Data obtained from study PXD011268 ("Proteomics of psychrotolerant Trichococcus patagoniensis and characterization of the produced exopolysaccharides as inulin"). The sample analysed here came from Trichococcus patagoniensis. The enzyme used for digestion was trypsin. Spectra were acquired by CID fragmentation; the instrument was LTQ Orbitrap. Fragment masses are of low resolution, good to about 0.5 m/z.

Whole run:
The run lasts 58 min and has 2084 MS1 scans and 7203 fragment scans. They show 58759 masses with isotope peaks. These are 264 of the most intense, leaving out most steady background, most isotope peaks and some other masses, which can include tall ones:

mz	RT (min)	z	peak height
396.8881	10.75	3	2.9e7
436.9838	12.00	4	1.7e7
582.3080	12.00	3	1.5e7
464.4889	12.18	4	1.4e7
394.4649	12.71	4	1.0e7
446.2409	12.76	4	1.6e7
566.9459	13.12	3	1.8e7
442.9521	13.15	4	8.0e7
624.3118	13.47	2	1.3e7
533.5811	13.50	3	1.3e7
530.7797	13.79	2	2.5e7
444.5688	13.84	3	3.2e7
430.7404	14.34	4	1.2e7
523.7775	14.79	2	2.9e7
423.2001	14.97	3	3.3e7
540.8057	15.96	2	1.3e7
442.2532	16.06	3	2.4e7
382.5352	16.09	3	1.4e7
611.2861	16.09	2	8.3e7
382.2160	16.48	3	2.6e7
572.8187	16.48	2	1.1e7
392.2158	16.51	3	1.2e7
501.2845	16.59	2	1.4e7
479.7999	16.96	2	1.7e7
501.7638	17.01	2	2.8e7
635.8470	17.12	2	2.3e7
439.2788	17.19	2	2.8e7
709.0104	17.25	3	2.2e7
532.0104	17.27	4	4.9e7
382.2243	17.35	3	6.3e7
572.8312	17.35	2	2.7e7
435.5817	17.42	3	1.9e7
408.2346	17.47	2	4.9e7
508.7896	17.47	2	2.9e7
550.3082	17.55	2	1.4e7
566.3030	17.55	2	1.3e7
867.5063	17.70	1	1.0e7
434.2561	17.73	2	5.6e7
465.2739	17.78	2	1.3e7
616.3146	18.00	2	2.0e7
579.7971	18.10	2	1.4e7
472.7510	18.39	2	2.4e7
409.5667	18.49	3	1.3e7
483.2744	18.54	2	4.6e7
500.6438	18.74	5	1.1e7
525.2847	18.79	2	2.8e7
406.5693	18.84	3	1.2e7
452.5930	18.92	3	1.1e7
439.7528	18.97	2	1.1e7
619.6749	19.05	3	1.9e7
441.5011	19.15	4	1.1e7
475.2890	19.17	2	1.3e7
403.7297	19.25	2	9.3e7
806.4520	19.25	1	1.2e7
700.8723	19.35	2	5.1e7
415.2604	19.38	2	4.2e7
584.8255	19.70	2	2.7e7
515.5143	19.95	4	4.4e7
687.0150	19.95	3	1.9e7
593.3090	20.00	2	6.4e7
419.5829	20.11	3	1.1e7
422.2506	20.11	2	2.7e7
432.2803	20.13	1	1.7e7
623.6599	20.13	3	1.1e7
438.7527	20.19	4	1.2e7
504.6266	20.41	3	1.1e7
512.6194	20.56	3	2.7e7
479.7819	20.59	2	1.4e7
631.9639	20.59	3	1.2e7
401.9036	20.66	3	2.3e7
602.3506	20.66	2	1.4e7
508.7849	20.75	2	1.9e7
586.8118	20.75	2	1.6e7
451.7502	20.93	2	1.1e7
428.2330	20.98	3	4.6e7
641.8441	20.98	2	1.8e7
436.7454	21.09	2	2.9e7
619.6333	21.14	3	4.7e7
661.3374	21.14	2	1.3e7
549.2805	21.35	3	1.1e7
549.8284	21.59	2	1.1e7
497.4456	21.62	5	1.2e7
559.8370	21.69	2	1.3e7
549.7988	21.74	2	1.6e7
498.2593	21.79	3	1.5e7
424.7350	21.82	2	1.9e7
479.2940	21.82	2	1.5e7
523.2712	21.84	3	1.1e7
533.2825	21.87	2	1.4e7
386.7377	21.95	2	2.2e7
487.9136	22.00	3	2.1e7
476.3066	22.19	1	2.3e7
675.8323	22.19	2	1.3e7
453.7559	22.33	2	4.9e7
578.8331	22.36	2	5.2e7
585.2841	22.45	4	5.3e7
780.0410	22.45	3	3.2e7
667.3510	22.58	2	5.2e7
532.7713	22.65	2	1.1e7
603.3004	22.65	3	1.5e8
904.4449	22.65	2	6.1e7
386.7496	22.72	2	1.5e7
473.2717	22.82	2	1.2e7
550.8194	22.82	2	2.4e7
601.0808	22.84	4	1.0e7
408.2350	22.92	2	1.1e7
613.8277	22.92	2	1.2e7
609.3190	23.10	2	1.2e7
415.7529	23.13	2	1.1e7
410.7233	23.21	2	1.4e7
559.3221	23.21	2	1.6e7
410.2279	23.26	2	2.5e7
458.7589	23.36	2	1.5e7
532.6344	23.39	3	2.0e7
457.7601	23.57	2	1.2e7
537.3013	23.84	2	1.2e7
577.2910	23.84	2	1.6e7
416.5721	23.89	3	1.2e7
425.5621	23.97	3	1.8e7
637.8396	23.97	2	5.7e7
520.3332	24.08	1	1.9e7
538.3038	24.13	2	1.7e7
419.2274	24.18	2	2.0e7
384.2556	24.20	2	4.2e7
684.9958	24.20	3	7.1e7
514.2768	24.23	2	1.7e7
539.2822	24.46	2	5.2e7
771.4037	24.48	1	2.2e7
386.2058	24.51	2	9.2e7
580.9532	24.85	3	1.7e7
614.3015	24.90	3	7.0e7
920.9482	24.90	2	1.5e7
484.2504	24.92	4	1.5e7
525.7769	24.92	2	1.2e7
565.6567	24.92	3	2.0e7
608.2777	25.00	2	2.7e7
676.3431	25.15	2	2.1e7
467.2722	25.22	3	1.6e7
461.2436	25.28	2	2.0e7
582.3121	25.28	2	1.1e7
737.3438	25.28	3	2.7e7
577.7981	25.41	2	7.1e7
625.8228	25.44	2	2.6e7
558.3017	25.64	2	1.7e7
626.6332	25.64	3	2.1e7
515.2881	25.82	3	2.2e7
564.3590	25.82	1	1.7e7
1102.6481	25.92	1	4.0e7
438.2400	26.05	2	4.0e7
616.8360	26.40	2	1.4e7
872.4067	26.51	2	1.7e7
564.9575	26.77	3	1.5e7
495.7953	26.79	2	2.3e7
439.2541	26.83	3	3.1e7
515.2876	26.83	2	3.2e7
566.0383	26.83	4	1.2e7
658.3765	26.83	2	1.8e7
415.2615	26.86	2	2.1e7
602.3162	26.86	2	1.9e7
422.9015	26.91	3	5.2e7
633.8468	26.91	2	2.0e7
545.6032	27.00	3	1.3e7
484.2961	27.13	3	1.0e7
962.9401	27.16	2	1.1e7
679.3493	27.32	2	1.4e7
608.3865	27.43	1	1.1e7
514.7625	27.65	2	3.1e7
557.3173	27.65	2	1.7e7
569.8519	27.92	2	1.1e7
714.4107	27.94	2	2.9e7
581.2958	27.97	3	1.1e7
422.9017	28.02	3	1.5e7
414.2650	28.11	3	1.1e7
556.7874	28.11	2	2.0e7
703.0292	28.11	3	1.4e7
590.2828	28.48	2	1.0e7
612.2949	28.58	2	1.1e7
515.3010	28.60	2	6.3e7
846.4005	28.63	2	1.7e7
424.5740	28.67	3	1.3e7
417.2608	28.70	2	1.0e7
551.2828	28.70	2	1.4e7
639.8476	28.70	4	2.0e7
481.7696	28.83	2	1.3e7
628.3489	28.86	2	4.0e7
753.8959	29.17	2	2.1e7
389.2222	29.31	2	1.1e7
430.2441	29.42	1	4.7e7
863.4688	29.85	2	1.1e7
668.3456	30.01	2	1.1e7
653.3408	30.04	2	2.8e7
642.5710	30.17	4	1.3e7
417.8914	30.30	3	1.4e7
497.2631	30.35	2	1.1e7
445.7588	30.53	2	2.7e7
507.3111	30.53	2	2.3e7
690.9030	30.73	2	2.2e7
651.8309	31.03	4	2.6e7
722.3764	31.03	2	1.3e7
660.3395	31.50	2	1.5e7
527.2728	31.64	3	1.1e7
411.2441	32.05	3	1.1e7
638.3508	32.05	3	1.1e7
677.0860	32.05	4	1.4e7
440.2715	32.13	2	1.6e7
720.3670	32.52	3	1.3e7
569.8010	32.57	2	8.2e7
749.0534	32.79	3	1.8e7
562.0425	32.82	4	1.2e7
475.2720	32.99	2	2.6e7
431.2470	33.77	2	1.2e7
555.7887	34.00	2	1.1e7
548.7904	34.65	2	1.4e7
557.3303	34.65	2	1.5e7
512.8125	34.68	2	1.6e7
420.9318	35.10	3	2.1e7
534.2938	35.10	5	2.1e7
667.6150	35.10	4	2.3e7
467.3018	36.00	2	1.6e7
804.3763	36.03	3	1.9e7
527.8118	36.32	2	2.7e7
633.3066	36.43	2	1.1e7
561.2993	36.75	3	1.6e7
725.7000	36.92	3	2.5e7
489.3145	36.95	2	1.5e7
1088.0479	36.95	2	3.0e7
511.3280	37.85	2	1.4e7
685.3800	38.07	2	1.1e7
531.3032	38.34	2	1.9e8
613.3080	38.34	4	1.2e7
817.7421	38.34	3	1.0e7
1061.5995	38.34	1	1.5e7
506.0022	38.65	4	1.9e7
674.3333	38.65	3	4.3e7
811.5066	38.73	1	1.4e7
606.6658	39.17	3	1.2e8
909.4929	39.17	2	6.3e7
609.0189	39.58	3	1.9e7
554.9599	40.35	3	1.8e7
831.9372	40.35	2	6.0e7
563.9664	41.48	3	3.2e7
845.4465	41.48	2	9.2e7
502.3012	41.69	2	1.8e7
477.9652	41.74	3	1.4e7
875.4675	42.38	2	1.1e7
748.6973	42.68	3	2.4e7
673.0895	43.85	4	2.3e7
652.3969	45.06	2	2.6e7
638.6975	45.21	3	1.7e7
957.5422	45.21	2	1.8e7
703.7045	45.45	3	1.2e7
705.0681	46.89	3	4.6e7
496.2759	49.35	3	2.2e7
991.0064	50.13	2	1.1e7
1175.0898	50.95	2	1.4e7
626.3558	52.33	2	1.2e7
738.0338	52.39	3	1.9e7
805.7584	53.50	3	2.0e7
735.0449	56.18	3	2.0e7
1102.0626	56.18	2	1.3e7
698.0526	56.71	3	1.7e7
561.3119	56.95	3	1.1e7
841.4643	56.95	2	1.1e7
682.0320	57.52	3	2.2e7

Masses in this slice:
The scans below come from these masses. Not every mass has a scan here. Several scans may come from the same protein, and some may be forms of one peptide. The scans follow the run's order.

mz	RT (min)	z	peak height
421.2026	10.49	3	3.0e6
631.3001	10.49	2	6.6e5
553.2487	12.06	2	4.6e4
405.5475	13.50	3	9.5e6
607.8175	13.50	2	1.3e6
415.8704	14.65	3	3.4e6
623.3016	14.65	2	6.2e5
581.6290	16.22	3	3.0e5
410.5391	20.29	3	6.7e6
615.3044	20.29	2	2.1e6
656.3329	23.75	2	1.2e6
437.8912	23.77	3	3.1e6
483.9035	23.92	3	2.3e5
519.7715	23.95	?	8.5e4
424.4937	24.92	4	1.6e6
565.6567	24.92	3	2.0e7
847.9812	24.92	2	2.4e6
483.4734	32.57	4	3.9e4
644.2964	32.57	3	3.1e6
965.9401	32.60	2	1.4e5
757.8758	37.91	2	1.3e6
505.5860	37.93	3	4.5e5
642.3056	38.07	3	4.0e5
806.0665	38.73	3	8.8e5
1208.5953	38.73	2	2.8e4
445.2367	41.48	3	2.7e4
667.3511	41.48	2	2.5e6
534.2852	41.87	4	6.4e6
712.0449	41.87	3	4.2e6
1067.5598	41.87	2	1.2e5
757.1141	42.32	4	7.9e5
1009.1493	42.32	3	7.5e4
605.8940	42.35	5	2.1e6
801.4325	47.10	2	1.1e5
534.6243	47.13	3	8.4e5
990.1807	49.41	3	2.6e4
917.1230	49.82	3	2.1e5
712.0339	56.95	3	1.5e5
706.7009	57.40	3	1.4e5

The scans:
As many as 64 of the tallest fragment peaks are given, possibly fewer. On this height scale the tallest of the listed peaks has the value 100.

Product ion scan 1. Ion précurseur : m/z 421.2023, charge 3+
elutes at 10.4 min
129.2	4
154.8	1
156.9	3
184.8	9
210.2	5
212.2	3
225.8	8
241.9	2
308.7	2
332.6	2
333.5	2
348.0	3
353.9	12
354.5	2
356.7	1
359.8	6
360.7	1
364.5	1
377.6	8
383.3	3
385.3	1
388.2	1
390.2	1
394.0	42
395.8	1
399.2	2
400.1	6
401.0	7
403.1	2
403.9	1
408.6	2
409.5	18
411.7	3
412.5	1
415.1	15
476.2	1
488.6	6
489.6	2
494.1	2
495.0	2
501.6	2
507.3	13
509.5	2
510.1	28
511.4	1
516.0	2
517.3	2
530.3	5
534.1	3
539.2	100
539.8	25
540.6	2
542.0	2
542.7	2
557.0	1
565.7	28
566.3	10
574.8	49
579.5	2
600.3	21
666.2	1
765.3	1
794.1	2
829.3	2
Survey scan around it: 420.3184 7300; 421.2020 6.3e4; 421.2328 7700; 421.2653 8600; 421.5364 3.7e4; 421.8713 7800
Suggested sequence: LATM[Oxidation]YSEM[Oxidation]KR
Confidence in the match: 99%
Assignments: 225.8 [y3++]; 415.1 [y6++ or b4-H2O]; 530.3 [y8-H2O++]; 539.2 [y8++]; 565.7 [y9-H2O++]; 574.8 [y9++]; 829.3 [y6]

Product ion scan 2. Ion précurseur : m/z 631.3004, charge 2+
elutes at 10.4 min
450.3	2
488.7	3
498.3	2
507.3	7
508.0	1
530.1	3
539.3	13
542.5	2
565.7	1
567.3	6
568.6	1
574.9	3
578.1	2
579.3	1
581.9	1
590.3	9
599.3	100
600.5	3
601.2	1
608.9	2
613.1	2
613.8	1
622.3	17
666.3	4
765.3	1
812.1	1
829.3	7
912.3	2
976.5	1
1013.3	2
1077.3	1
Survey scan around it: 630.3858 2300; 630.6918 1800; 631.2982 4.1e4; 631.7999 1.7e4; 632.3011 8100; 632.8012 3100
Same neutral mass as scan 1, at another charge and at about the same time. The peaks in common include that scan's y6, y8++ and y9++.
Suggested sequence: LATM[Oxidation]YSEM[Oxidation]KR
Confidence in the match: 99%
Assignments: 488.7 [y7++]; 530.1 [y8-H2O++]; 539.3 [y8++]; 574.9 [y9++]; 622.3 [prec-H2O++]; 666.3 [y5]; 829.3 [y6]

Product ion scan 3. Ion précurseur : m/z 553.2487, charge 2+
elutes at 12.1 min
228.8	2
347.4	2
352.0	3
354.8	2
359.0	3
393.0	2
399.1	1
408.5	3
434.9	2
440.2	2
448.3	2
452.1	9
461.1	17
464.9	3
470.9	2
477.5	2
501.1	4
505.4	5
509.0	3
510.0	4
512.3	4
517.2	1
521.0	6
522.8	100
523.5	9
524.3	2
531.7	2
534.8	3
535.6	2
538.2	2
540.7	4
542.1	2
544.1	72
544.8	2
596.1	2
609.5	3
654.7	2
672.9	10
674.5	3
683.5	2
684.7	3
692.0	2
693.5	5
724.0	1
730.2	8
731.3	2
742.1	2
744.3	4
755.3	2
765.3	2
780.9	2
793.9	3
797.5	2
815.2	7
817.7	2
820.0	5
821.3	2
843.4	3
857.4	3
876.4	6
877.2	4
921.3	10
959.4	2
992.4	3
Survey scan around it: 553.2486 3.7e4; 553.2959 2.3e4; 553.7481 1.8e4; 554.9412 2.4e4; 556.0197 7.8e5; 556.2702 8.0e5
Against scan 2, the neutral mass is about 156.10 Da lighter. Shifted by that mass, divided by the ion's charge: scan 2's y5 to 510.0 (y4 here), y6 to 672.9 (y5 here), y8++ to 461.1 (y7++ here).
Suggested sequence: LATM[Oxidation]YSEM[Oxidation]K
Confidence in the match: 99%
Assignments: 452.1 [y7-H2O++]; 461.1 [y7++]; 510.0 [y4]; 544.1 [prec-H2O++]; 672.9 [y5]; 921.3 [y7]

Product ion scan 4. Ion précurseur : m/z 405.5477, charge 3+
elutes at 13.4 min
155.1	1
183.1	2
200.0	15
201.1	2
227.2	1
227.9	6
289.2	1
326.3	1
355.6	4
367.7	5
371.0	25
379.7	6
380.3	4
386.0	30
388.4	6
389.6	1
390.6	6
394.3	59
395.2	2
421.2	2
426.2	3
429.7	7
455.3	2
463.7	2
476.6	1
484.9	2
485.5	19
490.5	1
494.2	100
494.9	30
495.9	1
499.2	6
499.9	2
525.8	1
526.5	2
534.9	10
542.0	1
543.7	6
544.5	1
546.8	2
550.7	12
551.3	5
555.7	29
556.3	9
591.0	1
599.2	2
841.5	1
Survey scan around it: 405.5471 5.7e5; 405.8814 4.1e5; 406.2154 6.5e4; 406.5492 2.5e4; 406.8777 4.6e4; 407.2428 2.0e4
Suggested sequence: NIERFEHAAK
Confidence in the match: 99%
Assignments: 200.0 [a2 or y2-H2O]; 367.7 [y9+++]; 426.2 [y4]; 429.7 [y7++]; 485.5 [y8-H2O++]; 494.2 [y8++]; 499.2 [b8++]; 534.9 [b9++]; 550.7 [y9++]

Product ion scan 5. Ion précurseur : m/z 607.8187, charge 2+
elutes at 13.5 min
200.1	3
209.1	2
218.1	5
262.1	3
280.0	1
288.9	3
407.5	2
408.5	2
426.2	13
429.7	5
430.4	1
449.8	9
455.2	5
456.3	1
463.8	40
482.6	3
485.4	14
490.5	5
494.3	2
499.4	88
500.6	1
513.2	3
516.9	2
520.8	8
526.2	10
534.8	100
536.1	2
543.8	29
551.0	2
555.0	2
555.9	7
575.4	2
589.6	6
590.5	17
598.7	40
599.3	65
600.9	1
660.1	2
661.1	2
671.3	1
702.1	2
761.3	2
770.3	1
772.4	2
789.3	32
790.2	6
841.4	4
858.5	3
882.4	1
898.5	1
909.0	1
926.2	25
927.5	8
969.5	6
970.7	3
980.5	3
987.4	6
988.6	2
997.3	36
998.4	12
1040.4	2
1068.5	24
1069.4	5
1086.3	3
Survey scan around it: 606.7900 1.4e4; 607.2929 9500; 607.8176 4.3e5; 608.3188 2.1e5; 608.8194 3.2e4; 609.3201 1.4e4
Same neutral mass as scan 4, in a different charge state and at about the same time. Recurring here: that scan's b8++, b9++, y4, y7++ and y8++.
Suggested sequence: NIERFEHAAK
Confidence in the match: 99%
Assignments: 218.1 [y2]; 288.9 [y3]; 426.2 [y4]; 429.7 [y7++]; 463.8 [b7++]; 485.4 [y8-H2O++ or a4]; 494.3 [y8++]; 499.4 [b8++]; 513.2 [b4]; 534.8 [b9++]; 598.7 [prec-H2O++]; 761.3 [a6]; 789.3 [b6]; 790.2 [b6 isotope]; 841.4 [y7-NH3]; 858.5 [y7]; 926.2 [b7]; 980.5 [b8-NH3]; 987.4 [y8]; 997.3 [b8]; 998.4 [b8 isotope]; 1040.4 [a9]; 1068.5 [b9]; 1069.4 [b9 isotope]

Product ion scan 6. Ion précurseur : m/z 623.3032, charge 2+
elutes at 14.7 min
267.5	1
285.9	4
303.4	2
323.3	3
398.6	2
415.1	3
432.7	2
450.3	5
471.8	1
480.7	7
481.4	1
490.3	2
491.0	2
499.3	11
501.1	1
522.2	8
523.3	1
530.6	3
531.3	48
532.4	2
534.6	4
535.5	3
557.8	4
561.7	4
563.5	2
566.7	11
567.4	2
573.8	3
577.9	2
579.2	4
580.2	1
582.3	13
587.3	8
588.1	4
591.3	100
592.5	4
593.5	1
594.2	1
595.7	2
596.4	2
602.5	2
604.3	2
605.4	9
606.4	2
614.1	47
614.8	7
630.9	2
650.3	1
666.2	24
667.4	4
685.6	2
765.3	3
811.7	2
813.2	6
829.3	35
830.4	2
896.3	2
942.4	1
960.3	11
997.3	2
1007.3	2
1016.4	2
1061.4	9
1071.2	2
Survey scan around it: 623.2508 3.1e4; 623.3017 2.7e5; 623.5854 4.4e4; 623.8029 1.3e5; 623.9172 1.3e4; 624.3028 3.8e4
Against scan 1, this peptide measures about 15.99 Da lighter. Recurring here: that scan's y6. Moved by the same mass, divided by the ion's charge: scan 1's y8++ to 531.3, y9++ to 566.7.
Suggested sequence: LATMYSEM[Oxidation]KR
Confidence in the match: 99%
Assignments: 415.1 [y6++]; 450.3 [y3]; 480.7 [y7++]; 531.3 [y8++]; 566.7 [y9++]; 579.2 [y4]; 614.1 [prec-H2O++]; 666.2 [y5]; 829.3 [y6]; 830.4 [y6 isotope]; 960.3 [y7]; 1061.4 [y8]; 1071.2 [b9]

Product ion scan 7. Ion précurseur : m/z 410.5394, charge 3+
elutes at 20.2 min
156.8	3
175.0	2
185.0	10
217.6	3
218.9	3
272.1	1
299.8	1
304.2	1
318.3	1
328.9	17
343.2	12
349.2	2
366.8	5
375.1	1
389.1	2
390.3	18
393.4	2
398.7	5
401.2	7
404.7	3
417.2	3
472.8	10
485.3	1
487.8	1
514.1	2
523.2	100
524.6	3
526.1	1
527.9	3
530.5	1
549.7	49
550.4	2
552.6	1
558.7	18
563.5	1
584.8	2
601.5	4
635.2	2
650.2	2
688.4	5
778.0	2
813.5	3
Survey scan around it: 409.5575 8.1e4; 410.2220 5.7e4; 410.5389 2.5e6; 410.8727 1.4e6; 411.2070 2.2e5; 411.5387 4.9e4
Compared with scan 6, this peptide measures about 16.00 Da lighter. Shifted by that mass, divided by the ion's charge: that scan's y6 to 813.5, y7++ to 472.8, y8++ to 523.2, y9++ to 558.7.
Suggested sequence: LATMYSEMKR
Confidence in the match: 99%
Assignments: 185.0 [b2]; 343.2 [y8-H2O+++]; 404.7 [prec-H2O+++]; 472.8 [y7++]; 523.2 [y8++]; 549.7 [y9-H2O++]; 558.7 [y9++]; 813.5 [y6]

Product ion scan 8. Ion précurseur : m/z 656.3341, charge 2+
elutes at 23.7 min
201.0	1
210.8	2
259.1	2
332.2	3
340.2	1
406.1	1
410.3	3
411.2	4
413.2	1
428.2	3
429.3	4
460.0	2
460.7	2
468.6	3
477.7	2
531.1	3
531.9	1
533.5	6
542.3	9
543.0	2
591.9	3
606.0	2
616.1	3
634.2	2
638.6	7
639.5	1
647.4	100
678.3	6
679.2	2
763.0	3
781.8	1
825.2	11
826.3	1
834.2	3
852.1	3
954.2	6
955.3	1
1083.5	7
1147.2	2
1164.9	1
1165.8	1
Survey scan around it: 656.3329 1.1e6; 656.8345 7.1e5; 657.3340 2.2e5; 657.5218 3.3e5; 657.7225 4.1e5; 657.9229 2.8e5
Suggested sequence: EVEEFFAKGQK
Confidence in the match: 99%
Assignments: 332.2 [y3]; 468.6 [y8-H2O++]; 477.7 [y8++]; 531.1 [y5]; 531.9 [y5 isotope]; 542.3 [y9++]; 591.9 [y10++]; 606.0 [a5]; 616.1 [b5-H2O]; 634.2 [b5]; 647.4 [prec-H2O++]; 678.3 [y6]; 679.2 [y6 isotope]; 825.2 [y7]; 826.3 [y7 isotope]; 834.2 [b7-H2O]; 852.1 [b7]; 954.2 [y8]; 955.3 [y8 isotope]; 1083.5 [y9]

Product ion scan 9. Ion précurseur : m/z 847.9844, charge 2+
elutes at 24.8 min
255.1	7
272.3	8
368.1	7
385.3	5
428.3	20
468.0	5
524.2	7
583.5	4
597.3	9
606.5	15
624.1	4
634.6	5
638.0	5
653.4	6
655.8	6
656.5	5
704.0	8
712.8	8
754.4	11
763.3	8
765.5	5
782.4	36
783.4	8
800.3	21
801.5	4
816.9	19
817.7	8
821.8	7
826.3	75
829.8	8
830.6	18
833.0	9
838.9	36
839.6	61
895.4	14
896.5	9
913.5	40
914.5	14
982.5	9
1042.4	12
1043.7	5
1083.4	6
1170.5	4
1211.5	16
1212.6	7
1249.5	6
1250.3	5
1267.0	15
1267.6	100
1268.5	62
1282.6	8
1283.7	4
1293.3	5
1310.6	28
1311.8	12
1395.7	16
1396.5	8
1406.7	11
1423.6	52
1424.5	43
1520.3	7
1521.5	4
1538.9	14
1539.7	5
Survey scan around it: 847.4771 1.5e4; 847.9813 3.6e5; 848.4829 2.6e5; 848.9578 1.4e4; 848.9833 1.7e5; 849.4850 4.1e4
Suggested sequence: LGTRPQEISTQVLPR
Confidence in the match: 99%
Assignments: 255.1 [y2-NH3]; 368.1 [y3-NH3]; 385.3 [y3]; 428.3 [b4]; 606.5 [b11++]; 653.4 [b6]; 655.8 [b12++]; 712.8 [y12++ or b13++]; 763.3 [y13++]; 782.4 [b7]; 783.4 [b7 isotope]; 800.3 [y7]; 801.5 [y7 isotope]; 838.9 [prec-H2O++]; 895.4 [b8]; 896.5 [b8 isotope]; 913.5 [y8]; 914.5 [y8 isotope]; 982.5 [b9]; 1042.4 [y9]; 1083.4 [b10]; 1170.5 [y10]; 1211.5 [b11]; 1212.6 [b11 isotope]; 1267.6 [y11]; 1268.5 [y11 isotope]; 1282.6 [a12]; 1310.6 [b12]; 1311.8 [b12 isotope]; 1395.7 [a13]; 1406.7 [b13-NH3 or y12-NH3]; 1423.6 [y12 or b13]

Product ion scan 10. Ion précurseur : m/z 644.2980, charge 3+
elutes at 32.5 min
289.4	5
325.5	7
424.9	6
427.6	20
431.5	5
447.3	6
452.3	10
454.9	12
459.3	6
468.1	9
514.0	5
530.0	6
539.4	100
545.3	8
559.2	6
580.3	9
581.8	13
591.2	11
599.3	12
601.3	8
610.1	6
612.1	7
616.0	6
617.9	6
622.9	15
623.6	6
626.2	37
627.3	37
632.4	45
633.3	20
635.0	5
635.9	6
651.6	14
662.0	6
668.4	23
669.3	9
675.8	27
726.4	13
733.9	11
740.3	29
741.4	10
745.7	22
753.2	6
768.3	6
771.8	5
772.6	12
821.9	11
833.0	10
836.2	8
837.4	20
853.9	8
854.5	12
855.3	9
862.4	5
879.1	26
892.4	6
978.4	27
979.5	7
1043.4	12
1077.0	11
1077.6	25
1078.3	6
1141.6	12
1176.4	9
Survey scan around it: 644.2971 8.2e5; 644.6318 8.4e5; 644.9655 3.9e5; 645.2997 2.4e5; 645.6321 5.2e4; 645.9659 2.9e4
Suggested sequence: YTRPEMAEVWSEYNR
Confidence in the match: 99%
Assignments: 289.4 [y2]; 452.3 [y3]; 539.4 [b9++]; 632.4 [b10++]; 668.4 [y5]; 669.3 [y5 isotope]; 675.8 [b11++]; 740.3 [b12++]; 821.9 [b13++]; 837.4 [y6-NH3]; 854.5 [y6]; 879.1 [b14++]; 978.4 [b8]; 979.5 [b8 isotope]; 1077.6 [b9]

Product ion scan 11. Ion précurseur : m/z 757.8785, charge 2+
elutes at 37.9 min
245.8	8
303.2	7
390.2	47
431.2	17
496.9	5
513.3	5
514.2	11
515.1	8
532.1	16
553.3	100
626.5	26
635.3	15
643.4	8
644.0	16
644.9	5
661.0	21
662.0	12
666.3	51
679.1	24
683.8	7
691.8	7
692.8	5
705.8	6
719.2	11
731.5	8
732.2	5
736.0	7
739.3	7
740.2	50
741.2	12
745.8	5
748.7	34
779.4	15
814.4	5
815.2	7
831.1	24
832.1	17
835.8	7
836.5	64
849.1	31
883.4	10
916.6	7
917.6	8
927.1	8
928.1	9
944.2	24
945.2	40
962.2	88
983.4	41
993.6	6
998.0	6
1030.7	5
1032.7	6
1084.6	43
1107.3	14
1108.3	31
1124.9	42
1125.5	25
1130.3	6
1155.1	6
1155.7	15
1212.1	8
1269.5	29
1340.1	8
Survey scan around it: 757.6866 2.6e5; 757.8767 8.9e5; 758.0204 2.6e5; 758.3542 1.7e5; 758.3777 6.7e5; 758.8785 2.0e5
Suggested sequence: NMNATFGLIYSQR
Confidence in the match: 99%
Assignments: 245.8 [b2]; 303.2 [y2]; 390.2 [y3]; 431.2 [b4]; 514.2 [b5-H2O]; 532.1 [b5]; 553.3 [y4]; 635.3 [y11++]; 666.3 [y5]; 679.1 [b6]; 691.8 [y12-H2O++]; 719.2 [b7-NH3]; 736.0 [b7]; 748.7 [prec-H2O++]; 779.4 [y6]; 836.5 [y7]; 849.1 [b8]; 962.2 [b9]; 983.4 [y8]; 1084.6 [y9]; 1125.5 [b10]; 1155.7 [y10]; 1269.5 [y11]

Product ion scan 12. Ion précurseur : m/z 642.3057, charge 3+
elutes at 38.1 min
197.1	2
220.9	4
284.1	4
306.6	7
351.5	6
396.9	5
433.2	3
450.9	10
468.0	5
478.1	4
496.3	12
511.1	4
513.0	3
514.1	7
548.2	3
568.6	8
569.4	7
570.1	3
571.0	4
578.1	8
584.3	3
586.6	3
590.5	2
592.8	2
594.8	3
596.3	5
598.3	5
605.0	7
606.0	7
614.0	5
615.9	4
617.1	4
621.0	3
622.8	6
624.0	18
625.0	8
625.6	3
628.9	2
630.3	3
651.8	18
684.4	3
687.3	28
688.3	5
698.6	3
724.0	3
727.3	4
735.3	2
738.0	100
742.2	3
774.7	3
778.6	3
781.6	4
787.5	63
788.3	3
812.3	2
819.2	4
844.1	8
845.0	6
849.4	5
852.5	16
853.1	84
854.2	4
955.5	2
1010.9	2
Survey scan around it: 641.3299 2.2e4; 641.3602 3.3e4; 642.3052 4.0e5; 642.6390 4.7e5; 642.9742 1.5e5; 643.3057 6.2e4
Suggested sequence: GYMVTAYENVGLWHER
Confidence in the match: 90%
Assignments: 433.2 [b4-H2O]; 651.8 [y10++]; 687.3 [y11++]; 738.0 [y12++]; 787.5 [y13++]; 853.1 [y14++]

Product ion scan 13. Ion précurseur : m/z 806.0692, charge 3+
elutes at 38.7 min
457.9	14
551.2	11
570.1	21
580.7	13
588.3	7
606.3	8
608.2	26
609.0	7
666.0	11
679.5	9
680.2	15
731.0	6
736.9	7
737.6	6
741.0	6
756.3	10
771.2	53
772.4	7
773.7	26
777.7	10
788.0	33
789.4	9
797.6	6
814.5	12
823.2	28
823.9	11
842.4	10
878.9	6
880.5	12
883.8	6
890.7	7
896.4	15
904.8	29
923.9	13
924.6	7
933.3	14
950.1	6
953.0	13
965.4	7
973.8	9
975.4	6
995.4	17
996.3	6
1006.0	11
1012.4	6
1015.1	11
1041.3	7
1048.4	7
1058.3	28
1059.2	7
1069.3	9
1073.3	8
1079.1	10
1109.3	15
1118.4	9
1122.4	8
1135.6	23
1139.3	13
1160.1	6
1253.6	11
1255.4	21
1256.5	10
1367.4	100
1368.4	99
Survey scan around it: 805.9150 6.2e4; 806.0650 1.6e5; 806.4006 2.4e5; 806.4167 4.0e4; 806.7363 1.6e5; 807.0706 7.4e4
Suggested sequence: WVHYGLTSTDVVDTAYGYQLK
Confidence in the match: 99%
Assignments: 551.2 [y4]; 580.7 [b10++]; 608.2 [y5]; 609.0 [y5 isotope]; 680.2 [b12++]; 736.9 [y13++]; 756.3 [b6]; 771.2 [y6]; 772.4 [y6 isotope]; 788.0 [b14++]; 814.5 [b15-H2O++]; 823.2 [b15++]; 842.4 [y7]; 904.8 [b16++]; 933.3 [b17++]; 1006.0 [b18-H2O++]; 1015.1 [b18++]; 1041.3 [y9-NH3]; 1058.3 [y9]; 1059.2 [y9 isotope]; 1079.1 [b19++]; 1135.6 [b20++]

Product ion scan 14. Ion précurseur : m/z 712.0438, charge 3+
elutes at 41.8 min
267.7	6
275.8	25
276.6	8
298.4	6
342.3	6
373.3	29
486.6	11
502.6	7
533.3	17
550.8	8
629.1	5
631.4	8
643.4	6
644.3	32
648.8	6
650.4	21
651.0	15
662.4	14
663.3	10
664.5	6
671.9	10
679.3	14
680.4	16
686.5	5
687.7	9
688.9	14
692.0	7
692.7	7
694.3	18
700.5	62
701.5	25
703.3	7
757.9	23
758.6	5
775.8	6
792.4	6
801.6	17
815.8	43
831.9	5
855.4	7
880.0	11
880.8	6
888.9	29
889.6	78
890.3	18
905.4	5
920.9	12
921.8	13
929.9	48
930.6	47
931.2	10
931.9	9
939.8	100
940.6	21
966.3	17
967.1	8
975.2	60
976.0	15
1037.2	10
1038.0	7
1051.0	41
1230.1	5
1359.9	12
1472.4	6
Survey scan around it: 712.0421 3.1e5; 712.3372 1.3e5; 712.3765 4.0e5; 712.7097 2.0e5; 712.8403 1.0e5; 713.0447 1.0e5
Suggested sequence: ANATFDIDRILEIEKETR
Confidence in the match: 99%
Assignments: 533.3 [y4]; 644.3 [y10++]; 650.4 [y16+++]; 662.4 [y5]; 680.4 [b12++]; 757.9 [y12++]; 792.4 [b14-H2O++]; 801.6 [b14++]; 815.8 [y13++]; 880.0 [y14-H2O++]; 888.9 [y14++]; 920.9 [b16-H2O++]; 929.9 [b16++]; 939.8 [y15++]; 975.2 [y16++]; 1359.9 [b12]

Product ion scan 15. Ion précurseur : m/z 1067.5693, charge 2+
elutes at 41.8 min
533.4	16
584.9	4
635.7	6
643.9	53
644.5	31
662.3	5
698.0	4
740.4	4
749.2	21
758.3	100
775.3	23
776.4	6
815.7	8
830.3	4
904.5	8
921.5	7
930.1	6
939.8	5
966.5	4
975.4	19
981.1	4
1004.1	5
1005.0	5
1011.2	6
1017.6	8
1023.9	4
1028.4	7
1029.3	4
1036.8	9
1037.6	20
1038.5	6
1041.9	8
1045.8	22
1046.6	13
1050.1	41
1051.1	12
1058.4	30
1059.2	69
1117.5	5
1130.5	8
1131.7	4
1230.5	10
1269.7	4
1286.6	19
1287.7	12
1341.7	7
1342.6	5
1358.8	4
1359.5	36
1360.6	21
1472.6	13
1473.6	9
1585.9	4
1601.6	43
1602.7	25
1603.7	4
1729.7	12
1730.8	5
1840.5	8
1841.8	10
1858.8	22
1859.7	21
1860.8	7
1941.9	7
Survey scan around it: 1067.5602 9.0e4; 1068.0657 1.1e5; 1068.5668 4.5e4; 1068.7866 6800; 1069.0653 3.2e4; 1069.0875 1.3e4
The same neutral mass as scan 14, at another charge and at about the same time. Shared peaks include that scan's b12, y4, y5, y10++ and y16++.
Suggested sequence: ANATFDIDRILEIEKETR
Confidence in the match: 99%
Assignments: 533.4 [y4]; 643.9 [y10++]; 662.3 [y5]; 758.3 [y12++ or y6-NH3]; 775.3 [y6]; 776.4 [y6 isotope]; 830.3 [b8-H2O]; 904.5 [y7]; 975.4 [y16++]; 1004.1 [b9]; 1017.6 [y8]; 1058.4 [prec-H2O++]; 1117.5 [b10]; 1130.5 [y9]; 1131.7 [y9 isotope]; 1230.5 [b11]; 1269.7 [y10-NH3]; 1286.6 [y10]; 1287.7 [y10 isotope]; 1341.7 [b12-H2O]; 1359.5 [b12]; 1360.6 [b12 isotope]; 1472.6 [b13]; 1473.6 [b13 isotope]; 1601.6 [b14]; 1602.7 [b14 isotope]; 1729.7 [b15]; 1730.8 [b15 isotope]; 1841.8 [b16-NH3]; 1858.8 [b16]; 1859.7 [b16 isotope]; 1941.9 [b17-H2O]

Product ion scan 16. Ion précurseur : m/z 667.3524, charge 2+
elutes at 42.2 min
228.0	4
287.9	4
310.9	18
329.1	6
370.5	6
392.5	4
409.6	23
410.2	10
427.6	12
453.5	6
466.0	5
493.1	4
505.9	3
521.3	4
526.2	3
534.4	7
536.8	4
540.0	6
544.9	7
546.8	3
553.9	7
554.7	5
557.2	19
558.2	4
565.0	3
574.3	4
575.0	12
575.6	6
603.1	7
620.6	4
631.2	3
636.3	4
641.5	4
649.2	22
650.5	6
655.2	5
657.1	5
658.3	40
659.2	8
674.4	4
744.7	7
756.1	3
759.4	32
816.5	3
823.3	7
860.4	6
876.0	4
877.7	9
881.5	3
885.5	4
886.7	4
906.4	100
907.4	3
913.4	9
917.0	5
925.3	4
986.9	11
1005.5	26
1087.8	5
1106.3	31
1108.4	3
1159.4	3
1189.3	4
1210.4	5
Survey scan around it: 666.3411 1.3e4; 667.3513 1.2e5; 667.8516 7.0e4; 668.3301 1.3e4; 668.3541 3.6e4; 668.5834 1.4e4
Suggested sequence: NLTVFPENMLR
Confidence in the match: 99%
Assignments: 228.0 [b2]; 329.1 [b3]; 410.2 [b4-H2O]; 553.9 [y9++]; 557.2 [b5-H2O]; 655.2 [b6-NH3]; 658.3 [prec-H2O++]; 759.4 [y6]; 906.4 [y7]; 907.4 [y7 isotope]; 1005.5 [y8]; 1106.3 [y9]; 1159.4 [b10]

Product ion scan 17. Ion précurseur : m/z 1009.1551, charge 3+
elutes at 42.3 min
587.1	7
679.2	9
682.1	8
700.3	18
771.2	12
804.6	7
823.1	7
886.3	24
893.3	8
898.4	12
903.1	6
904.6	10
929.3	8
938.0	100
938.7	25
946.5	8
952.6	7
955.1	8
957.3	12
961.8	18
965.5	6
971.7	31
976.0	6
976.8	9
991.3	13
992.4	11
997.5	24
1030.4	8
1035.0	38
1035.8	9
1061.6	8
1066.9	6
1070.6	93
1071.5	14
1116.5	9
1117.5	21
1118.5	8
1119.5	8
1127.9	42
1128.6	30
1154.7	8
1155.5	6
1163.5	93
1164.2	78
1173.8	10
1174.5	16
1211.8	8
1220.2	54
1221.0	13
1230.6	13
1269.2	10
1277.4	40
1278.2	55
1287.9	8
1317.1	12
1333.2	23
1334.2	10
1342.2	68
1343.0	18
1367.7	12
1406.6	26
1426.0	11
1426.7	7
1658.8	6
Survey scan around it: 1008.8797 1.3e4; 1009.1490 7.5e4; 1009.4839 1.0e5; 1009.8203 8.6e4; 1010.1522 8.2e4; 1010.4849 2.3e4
Suggested sequence: LTKEDIADAFNYNYHLSHVDEVFER
Confidence in the match: 99%
Assignments: 587.1 [b5]; 679.2 [y5]; 682.1 [b6-H2O or b12-H2O++]; 700.3 [b6]; 771.2 [b7]; 823.1 [y13++]; 886.3 [b8]; 893.3 [y7]; 898.4 [b15++]; 904.6 [y14++]; 929.3 [a9]; 938.0 [y23+++]; 952.6 [y15-H2O++]; 955.1 [b16++]; 957.3 [b9]; 961.8 [y15++]; 971.7 [y24+++]; 1030.4 [y8]; 1035.0 [y16++]; 1061.6 [y17-H2O++]; 1066.9 [b18++]; 1070.6 [y17++]; 1116.5 [b19++]; 1117.5 [y9]; 1118.5 [y9 isotope]; 1127.9 [y18++]; 1163.5 [y19++]; 1174.5 [b20++]; 1220.2 [y20++]; 1230.6 [y10]; 1277.4 [y21++]; 1287.9 [b22++]; 1333.2 [y22-H2O++]; 1342.2 [y22++]; 1367.7 [y11]; 1406.6 [y23++]; 1426.0 [b24++]; 1658.8 [b14]

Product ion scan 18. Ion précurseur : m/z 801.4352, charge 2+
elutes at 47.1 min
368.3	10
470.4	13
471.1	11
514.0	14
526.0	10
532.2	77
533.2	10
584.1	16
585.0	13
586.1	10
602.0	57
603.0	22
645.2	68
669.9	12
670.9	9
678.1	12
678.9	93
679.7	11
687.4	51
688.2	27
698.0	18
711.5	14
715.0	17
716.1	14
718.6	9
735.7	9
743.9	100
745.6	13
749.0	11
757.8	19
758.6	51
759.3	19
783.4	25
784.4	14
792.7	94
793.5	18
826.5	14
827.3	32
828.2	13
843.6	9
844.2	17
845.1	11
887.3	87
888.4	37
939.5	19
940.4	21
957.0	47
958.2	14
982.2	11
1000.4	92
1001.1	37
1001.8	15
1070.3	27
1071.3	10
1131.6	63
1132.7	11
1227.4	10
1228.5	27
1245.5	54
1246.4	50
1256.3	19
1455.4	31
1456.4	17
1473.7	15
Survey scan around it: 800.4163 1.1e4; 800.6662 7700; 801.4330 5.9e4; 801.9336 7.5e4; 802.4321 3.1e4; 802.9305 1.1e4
Suggested sequence: DLQNMLEIIGEKAK
Confidence in the match: 99%
Assignments: 471.1 [b4]; 532.2 [y5]; 533.2 [y5 isotope]; 584.1 [b5-H2O]; 602.0 [b5]; 603.0 [b5 isotope]; 645.2 [y6]; 687.4 [y12++]; 698.0 [b6-NH3]; 715.0 [b6]; 743.9 [y13++]; 758.6 [y7]; 792.7 [prec-H2O++]; 844.2 [b7]; 845.1 [b7 isotope]; 887.3 [y8]; 888.4 [y8 isotope]; 940.4 [b8-NH3]; 1000.4 [y9]; 1070.3 [b9]; 1071.3 [b9 isotope]; 1131.6 [y10]; 1132.7 [y10 isotope]; 1227.4 [y11-H2O]; 1228.5 [y11-NH3 or a11]; 1245.5 [y11]; 1246.4 [y11 isotope]; 1256.3 [b11]; 1455.4 [b13]; 1456.4 [b13 isotope]

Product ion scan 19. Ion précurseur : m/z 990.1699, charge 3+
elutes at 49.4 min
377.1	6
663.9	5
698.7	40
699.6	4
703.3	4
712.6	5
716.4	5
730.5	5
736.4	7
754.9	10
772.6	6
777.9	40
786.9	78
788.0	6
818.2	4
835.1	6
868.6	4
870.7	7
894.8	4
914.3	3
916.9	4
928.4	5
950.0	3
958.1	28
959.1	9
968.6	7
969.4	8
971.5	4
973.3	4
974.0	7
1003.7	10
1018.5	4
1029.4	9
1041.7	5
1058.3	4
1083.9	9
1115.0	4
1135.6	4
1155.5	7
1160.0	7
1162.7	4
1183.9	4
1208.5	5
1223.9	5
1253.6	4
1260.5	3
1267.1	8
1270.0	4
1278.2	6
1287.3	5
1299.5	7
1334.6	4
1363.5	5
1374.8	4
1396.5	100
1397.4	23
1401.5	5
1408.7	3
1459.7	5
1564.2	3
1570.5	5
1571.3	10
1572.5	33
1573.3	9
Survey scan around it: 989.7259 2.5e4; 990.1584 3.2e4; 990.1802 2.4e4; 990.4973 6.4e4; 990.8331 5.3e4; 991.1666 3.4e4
Suggested sequence: GVEAGKISGAVGTFANIPPFVEEYVC[Carbamidomethyl]EK
Confidence in the match: 90%
Assignments: 698.7 [y11++]; 730.5 [b16++]; 777.9 [b17-H2O++]; 786.9 [b17++]; 969.4 [b11]; 1267.1 [b25++]; 1278.2 [y23++]; 1299.5 [y10]; 1396.5 [y11]; 1397.4 [y11 isotope]; 1459.7 [b16]; 1572.5 [b17]; 1573.3 [b17 isotope]

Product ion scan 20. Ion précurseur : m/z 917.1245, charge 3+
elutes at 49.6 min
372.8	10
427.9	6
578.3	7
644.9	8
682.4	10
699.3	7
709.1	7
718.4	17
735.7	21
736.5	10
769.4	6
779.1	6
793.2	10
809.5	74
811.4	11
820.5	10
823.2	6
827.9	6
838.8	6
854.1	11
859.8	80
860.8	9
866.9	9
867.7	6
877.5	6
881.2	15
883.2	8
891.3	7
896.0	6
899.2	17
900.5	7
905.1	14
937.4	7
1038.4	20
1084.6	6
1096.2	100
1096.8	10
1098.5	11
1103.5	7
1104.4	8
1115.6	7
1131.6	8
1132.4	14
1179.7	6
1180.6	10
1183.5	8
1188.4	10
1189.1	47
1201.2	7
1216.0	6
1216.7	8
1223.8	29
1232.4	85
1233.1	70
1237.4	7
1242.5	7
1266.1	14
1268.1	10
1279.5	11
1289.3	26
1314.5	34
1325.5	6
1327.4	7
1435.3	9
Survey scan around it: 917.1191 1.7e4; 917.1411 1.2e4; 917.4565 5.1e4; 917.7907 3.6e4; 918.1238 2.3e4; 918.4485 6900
Suggested sequence: TALSWDNQTDFRPLVEADEVIMAK
Confidence in the match: 99%
Assignments: 578.3 [y15+++]; 718.4 [b12++]; 735.7 [y13++]; 793.2 [y20+++]; 809.5 [y14++]; 823.2 [b14++]; 859.8 [y22+++]; 866.9 [y15++]; 899.2 [b8-NH3]; 937.4 [b16++]; 1038.4 [y18++]; 1096.2 [y19++]; 1104.4 [y10]; 1132.4 [b10]; 1189.1 [y20++]; 1201.2 [b21++]; 1232.4 [y21++]; 1279.5 [b11]; 1289.3 [y22++]; 1314.5 [y12]; 1435.3 [b12]

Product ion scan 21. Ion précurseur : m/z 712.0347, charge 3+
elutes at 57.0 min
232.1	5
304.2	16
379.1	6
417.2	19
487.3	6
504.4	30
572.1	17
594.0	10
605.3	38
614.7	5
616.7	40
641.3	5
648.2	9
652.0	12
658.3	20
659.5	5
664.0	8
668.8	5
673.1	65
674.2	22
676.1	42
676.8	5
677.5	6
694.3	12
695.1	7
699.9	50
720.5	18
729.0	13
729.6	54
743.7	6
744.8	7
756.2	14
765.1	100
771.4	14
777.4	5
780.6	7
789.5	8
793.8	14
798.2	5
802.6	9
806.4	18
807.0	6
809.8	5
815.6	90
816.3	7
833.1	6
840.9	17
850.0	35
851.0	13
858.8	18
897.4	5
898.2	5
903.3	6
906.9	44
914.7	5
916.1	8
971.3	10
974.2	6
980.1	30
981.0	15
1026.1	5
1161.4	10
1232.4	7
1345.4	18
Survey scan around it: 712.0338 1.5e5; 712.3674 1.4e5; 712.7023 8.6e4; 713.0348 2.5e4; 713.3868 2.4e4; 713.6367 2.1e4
Suggested sequence: DLHAEYM[Oxidation]ATIALIATSIER
Confidence in the match: 99%
Assignments: 304.2 [y2]; 417.2 [y3]; 504.4 [y4]; 605.3 [y5]; 616.7 [b11++]; 658.3 [y6-H2O]; 673.1 [b12++]; 676.1 [y6]; 729.6 [b13++ or b6]; 765.1 [b14++]; 771.4 [y7-H2O]; 789.5 [y7]; 807.0 [b15-H2O++]; 815.6 [b15++]; 840.9 [y15-NH3++ or y15-H2O++]; 906.9 [b17-H2O++]; 916.1 [b17++]; 1161.4 [b10]; 1232.4 [b11]

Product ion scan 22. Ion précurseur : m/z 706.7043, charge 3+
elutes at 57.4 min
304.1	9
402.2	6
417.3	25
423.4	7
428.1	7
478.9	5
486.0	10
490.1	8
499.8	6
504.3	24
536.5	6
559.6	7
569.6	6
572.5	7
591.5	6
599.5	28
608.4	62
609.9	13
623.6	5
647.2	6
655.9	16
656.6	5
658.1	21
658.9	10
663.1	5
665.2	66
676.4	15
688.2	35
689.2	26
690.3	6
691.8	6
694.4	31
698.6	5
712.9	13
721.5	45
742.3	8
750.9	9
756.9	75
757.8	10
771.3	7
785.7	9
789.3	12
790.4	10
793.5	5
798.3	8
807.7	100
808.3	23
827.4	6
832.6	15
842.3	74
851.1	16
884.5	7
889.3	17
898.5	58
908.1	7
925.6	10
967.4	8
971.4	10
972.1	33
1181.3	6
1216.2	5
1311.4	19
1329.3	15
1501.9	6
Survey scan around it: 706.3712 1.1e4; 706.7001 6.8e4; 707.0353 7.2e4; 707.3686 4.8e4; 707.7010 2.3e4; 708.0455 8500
Relative to scan 21, the neutral mass is about 15.99 Da lighter. Recurring here: that scan's y2, y3, y4, y6 and y7. Moved by the same mass, divided by the ion's charge: scan 21's b12++ to 665.2, b15++ to 807.7, b17++ to 908.1.
Suggested sequence: DLHAEYMATIALIATSIER
Confidence in the match: 90%
Assignments: 304.1 [y2]; 417.3 [y3]; 504.3 [y4]; 665.2 [b12++]; 676.4 [y6]; 712.9 [b13-H2O++]; 789.3 [y7]; 807.7 [b15++]; 832.6 [y15-H2O++]; 842.3 [b7-H2O or b16-H2O++]; 884.5 [y8-H2O]; 908.1 [b17++]

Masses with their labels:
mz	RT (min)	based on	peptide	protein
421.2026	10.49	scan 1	LATM[Oxidation]YSEM[Oxidation]KR	Adenylosuccinate lyase (A0A2T5IIG7)
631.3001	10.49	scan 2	LATM[Oxidation]YSEM[Oxidation]KR	Adenylosuccinate lyase (A0A2T5IIG7)
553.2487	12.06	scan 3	LATM[Oxidation]YSEM[Oxidation]K	Adenylosuccinate lyase (A0A2T5IIG7)
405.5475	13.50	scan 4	NIERFEHAAK	Adenylosuccinate lyase (A0A2T5IIG7)
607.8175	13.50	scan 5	NIERFEHAAK	Adenylosuccinate lyase (A0A2T5IIG7)
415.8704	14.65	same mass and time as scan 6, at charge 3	LATMYSEM[Oxidation]KR	Adenylosuccinate lyase (A0A2T5IIG7)
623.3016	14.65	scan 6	LATMYSEM[Oxidation]KR	Adenylosuccinate lyase (A0A2T5IIG7)
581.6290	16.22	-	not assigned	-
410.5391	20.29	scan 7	LATMYSEMKR	Adenylosuccinate lyase (A0A2T5IIG7)
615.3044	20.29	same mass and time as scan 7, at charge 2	LATMYSEMKR	Adenylosuccinate lyase (A0A2T5IIG7)
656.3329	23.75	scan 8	EVEEFFAKGQK	Adenylosuccinate lyase (A0A2T5IIG7)
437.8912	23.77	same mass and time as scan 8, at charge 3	EVEEFFAKGQK	Adenylosuccinate lyase (A0A2T5IIG7)
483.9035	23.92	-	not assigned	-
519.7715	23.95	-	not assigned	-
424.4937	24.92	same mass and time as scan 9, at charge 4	LGTRPQEISTQVLPR	Adenylosuccinate lyase (A0A2T5IIG7)
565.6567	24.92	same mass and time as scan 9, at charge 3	LGTRPQEISTQVLPR	Adenylosuccinate lyase (A0A2T5IIG7)
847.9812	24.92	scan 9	LGTRPQEISTQVLPR	Adenylosuccinate lyase (A0A2T5IIG7)
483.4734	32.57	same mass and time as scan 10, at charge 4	YTRPEMAEVWSEYNR	Adenylosuccinate lyase (A0A2T5IIG7)
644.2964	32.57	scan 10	YTRPEMAEVWSEYNR	Adenylosuccinate lyase (A0A2T5IIG7)
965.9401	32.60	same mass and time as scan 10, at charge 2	YTRPEMAEVWSEYNR	Adenylosuccinate lyase (A0A2T5IIG7)
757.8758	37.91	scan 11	NMNATFGLIYSQR	Adenylosuccinate lyase (A0A2T5IIG7)
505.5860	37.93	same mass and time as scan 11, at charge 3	NMNATFGLIYSQR	Adenylosuccinate lyase (A0A2T5IIG7)
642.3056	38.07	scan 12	GYMVTAYENVGLWHER	Adenylosuccinate lyase (A0A2T5IIG7)
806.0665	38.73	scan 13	WVHYGLTSTDVVDTAYGYQLK	Adenylosuccinate lyase (A0A2T5IIG7)
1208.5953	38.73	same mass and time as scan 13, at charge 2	WVHYGLTSTDVVDTAYGYQLK	Adenylosuccinate lyase (A0A2T5IIG7)
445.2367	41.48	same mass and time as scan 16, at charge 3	NLTVFPENMLR	Adenylosuccinate lyase (A0A2T5IIG7)
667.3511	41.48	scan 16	NLTVFPENMLR	Adenylosuccinate lyase (A0A2T5IIG7)
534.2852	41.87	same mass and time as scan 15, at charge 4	ANATFDIDRILEIEKETR	Adenylosuccinate lyase (A0A2T5IIG7)
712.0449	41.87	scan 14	ANATFDIDRILEIEKETR	Adenylosuccinate lyase (A0A2T5IIG7)
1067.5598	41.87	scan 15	ANATFDIDRILEIEKETR	Adenylosuccinate lyase (A0A2T5IIG7)
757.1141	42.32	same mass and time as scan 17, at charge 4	LTKEDIADAFNYNYHLSHVDEVFER	Adenylosuccinate lyase (A0A2T5IIG7)
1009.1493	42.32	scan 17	LTKEDIADAFNYNYHLSHVDEVFER	Adenylosuccinate lyase (A0A2T5IIG7)
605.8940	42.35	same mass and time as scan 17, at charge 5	LTKEDIADAFNYNYHLSHVDEVFER	Adenylosuccinate lyase (A0A2T5IIG7)
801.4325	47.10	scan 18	DLQNMLEIIGEKAK	Adenylosuccinate lyase (A0A2T5IIG7)
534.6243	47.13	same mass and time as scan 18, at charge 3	DLQNMLEIIGEKAK	Adenylosuccinate lyase (A0A2T5IIG7)
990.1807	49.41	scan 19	GVEAGKISGAVGTFANIPPFVEEYVC[Carbamidomethyl]EK	Adenylosuccinate lyase (A0A2T5IIG7)
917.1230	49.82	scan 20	TALSWDNQTDFRPLVEADEVIMAK	Adenylosuccinate lyase (A0A2T5IIG7)
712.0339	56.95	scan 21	DLHAEYM[Oxidation]ATIALIATSIER	Adenylosuccinate lyase (A0A2T5IIG7)
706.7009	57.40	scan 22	DLHAEYMATIALIATSIER	Adenylosuccinate lyase (A0A2T5IIG7)

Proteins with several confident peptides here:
- Scans 1, 2, 3, 4, 5, 6, 7, 8, 9, 10, 11, 12, 13, 14, 15, 16, 17, 18, 19, 20, 21 and 22: 16 peptides of Adenylosuccinate lyase (C8U37_11340, A0A2T5IIG7). These scans cover residues 5-19, 50-67, 87-107, 116-129, 154-235, 250-260, 286-301, 333-356 and 379-427 of its 432 residues.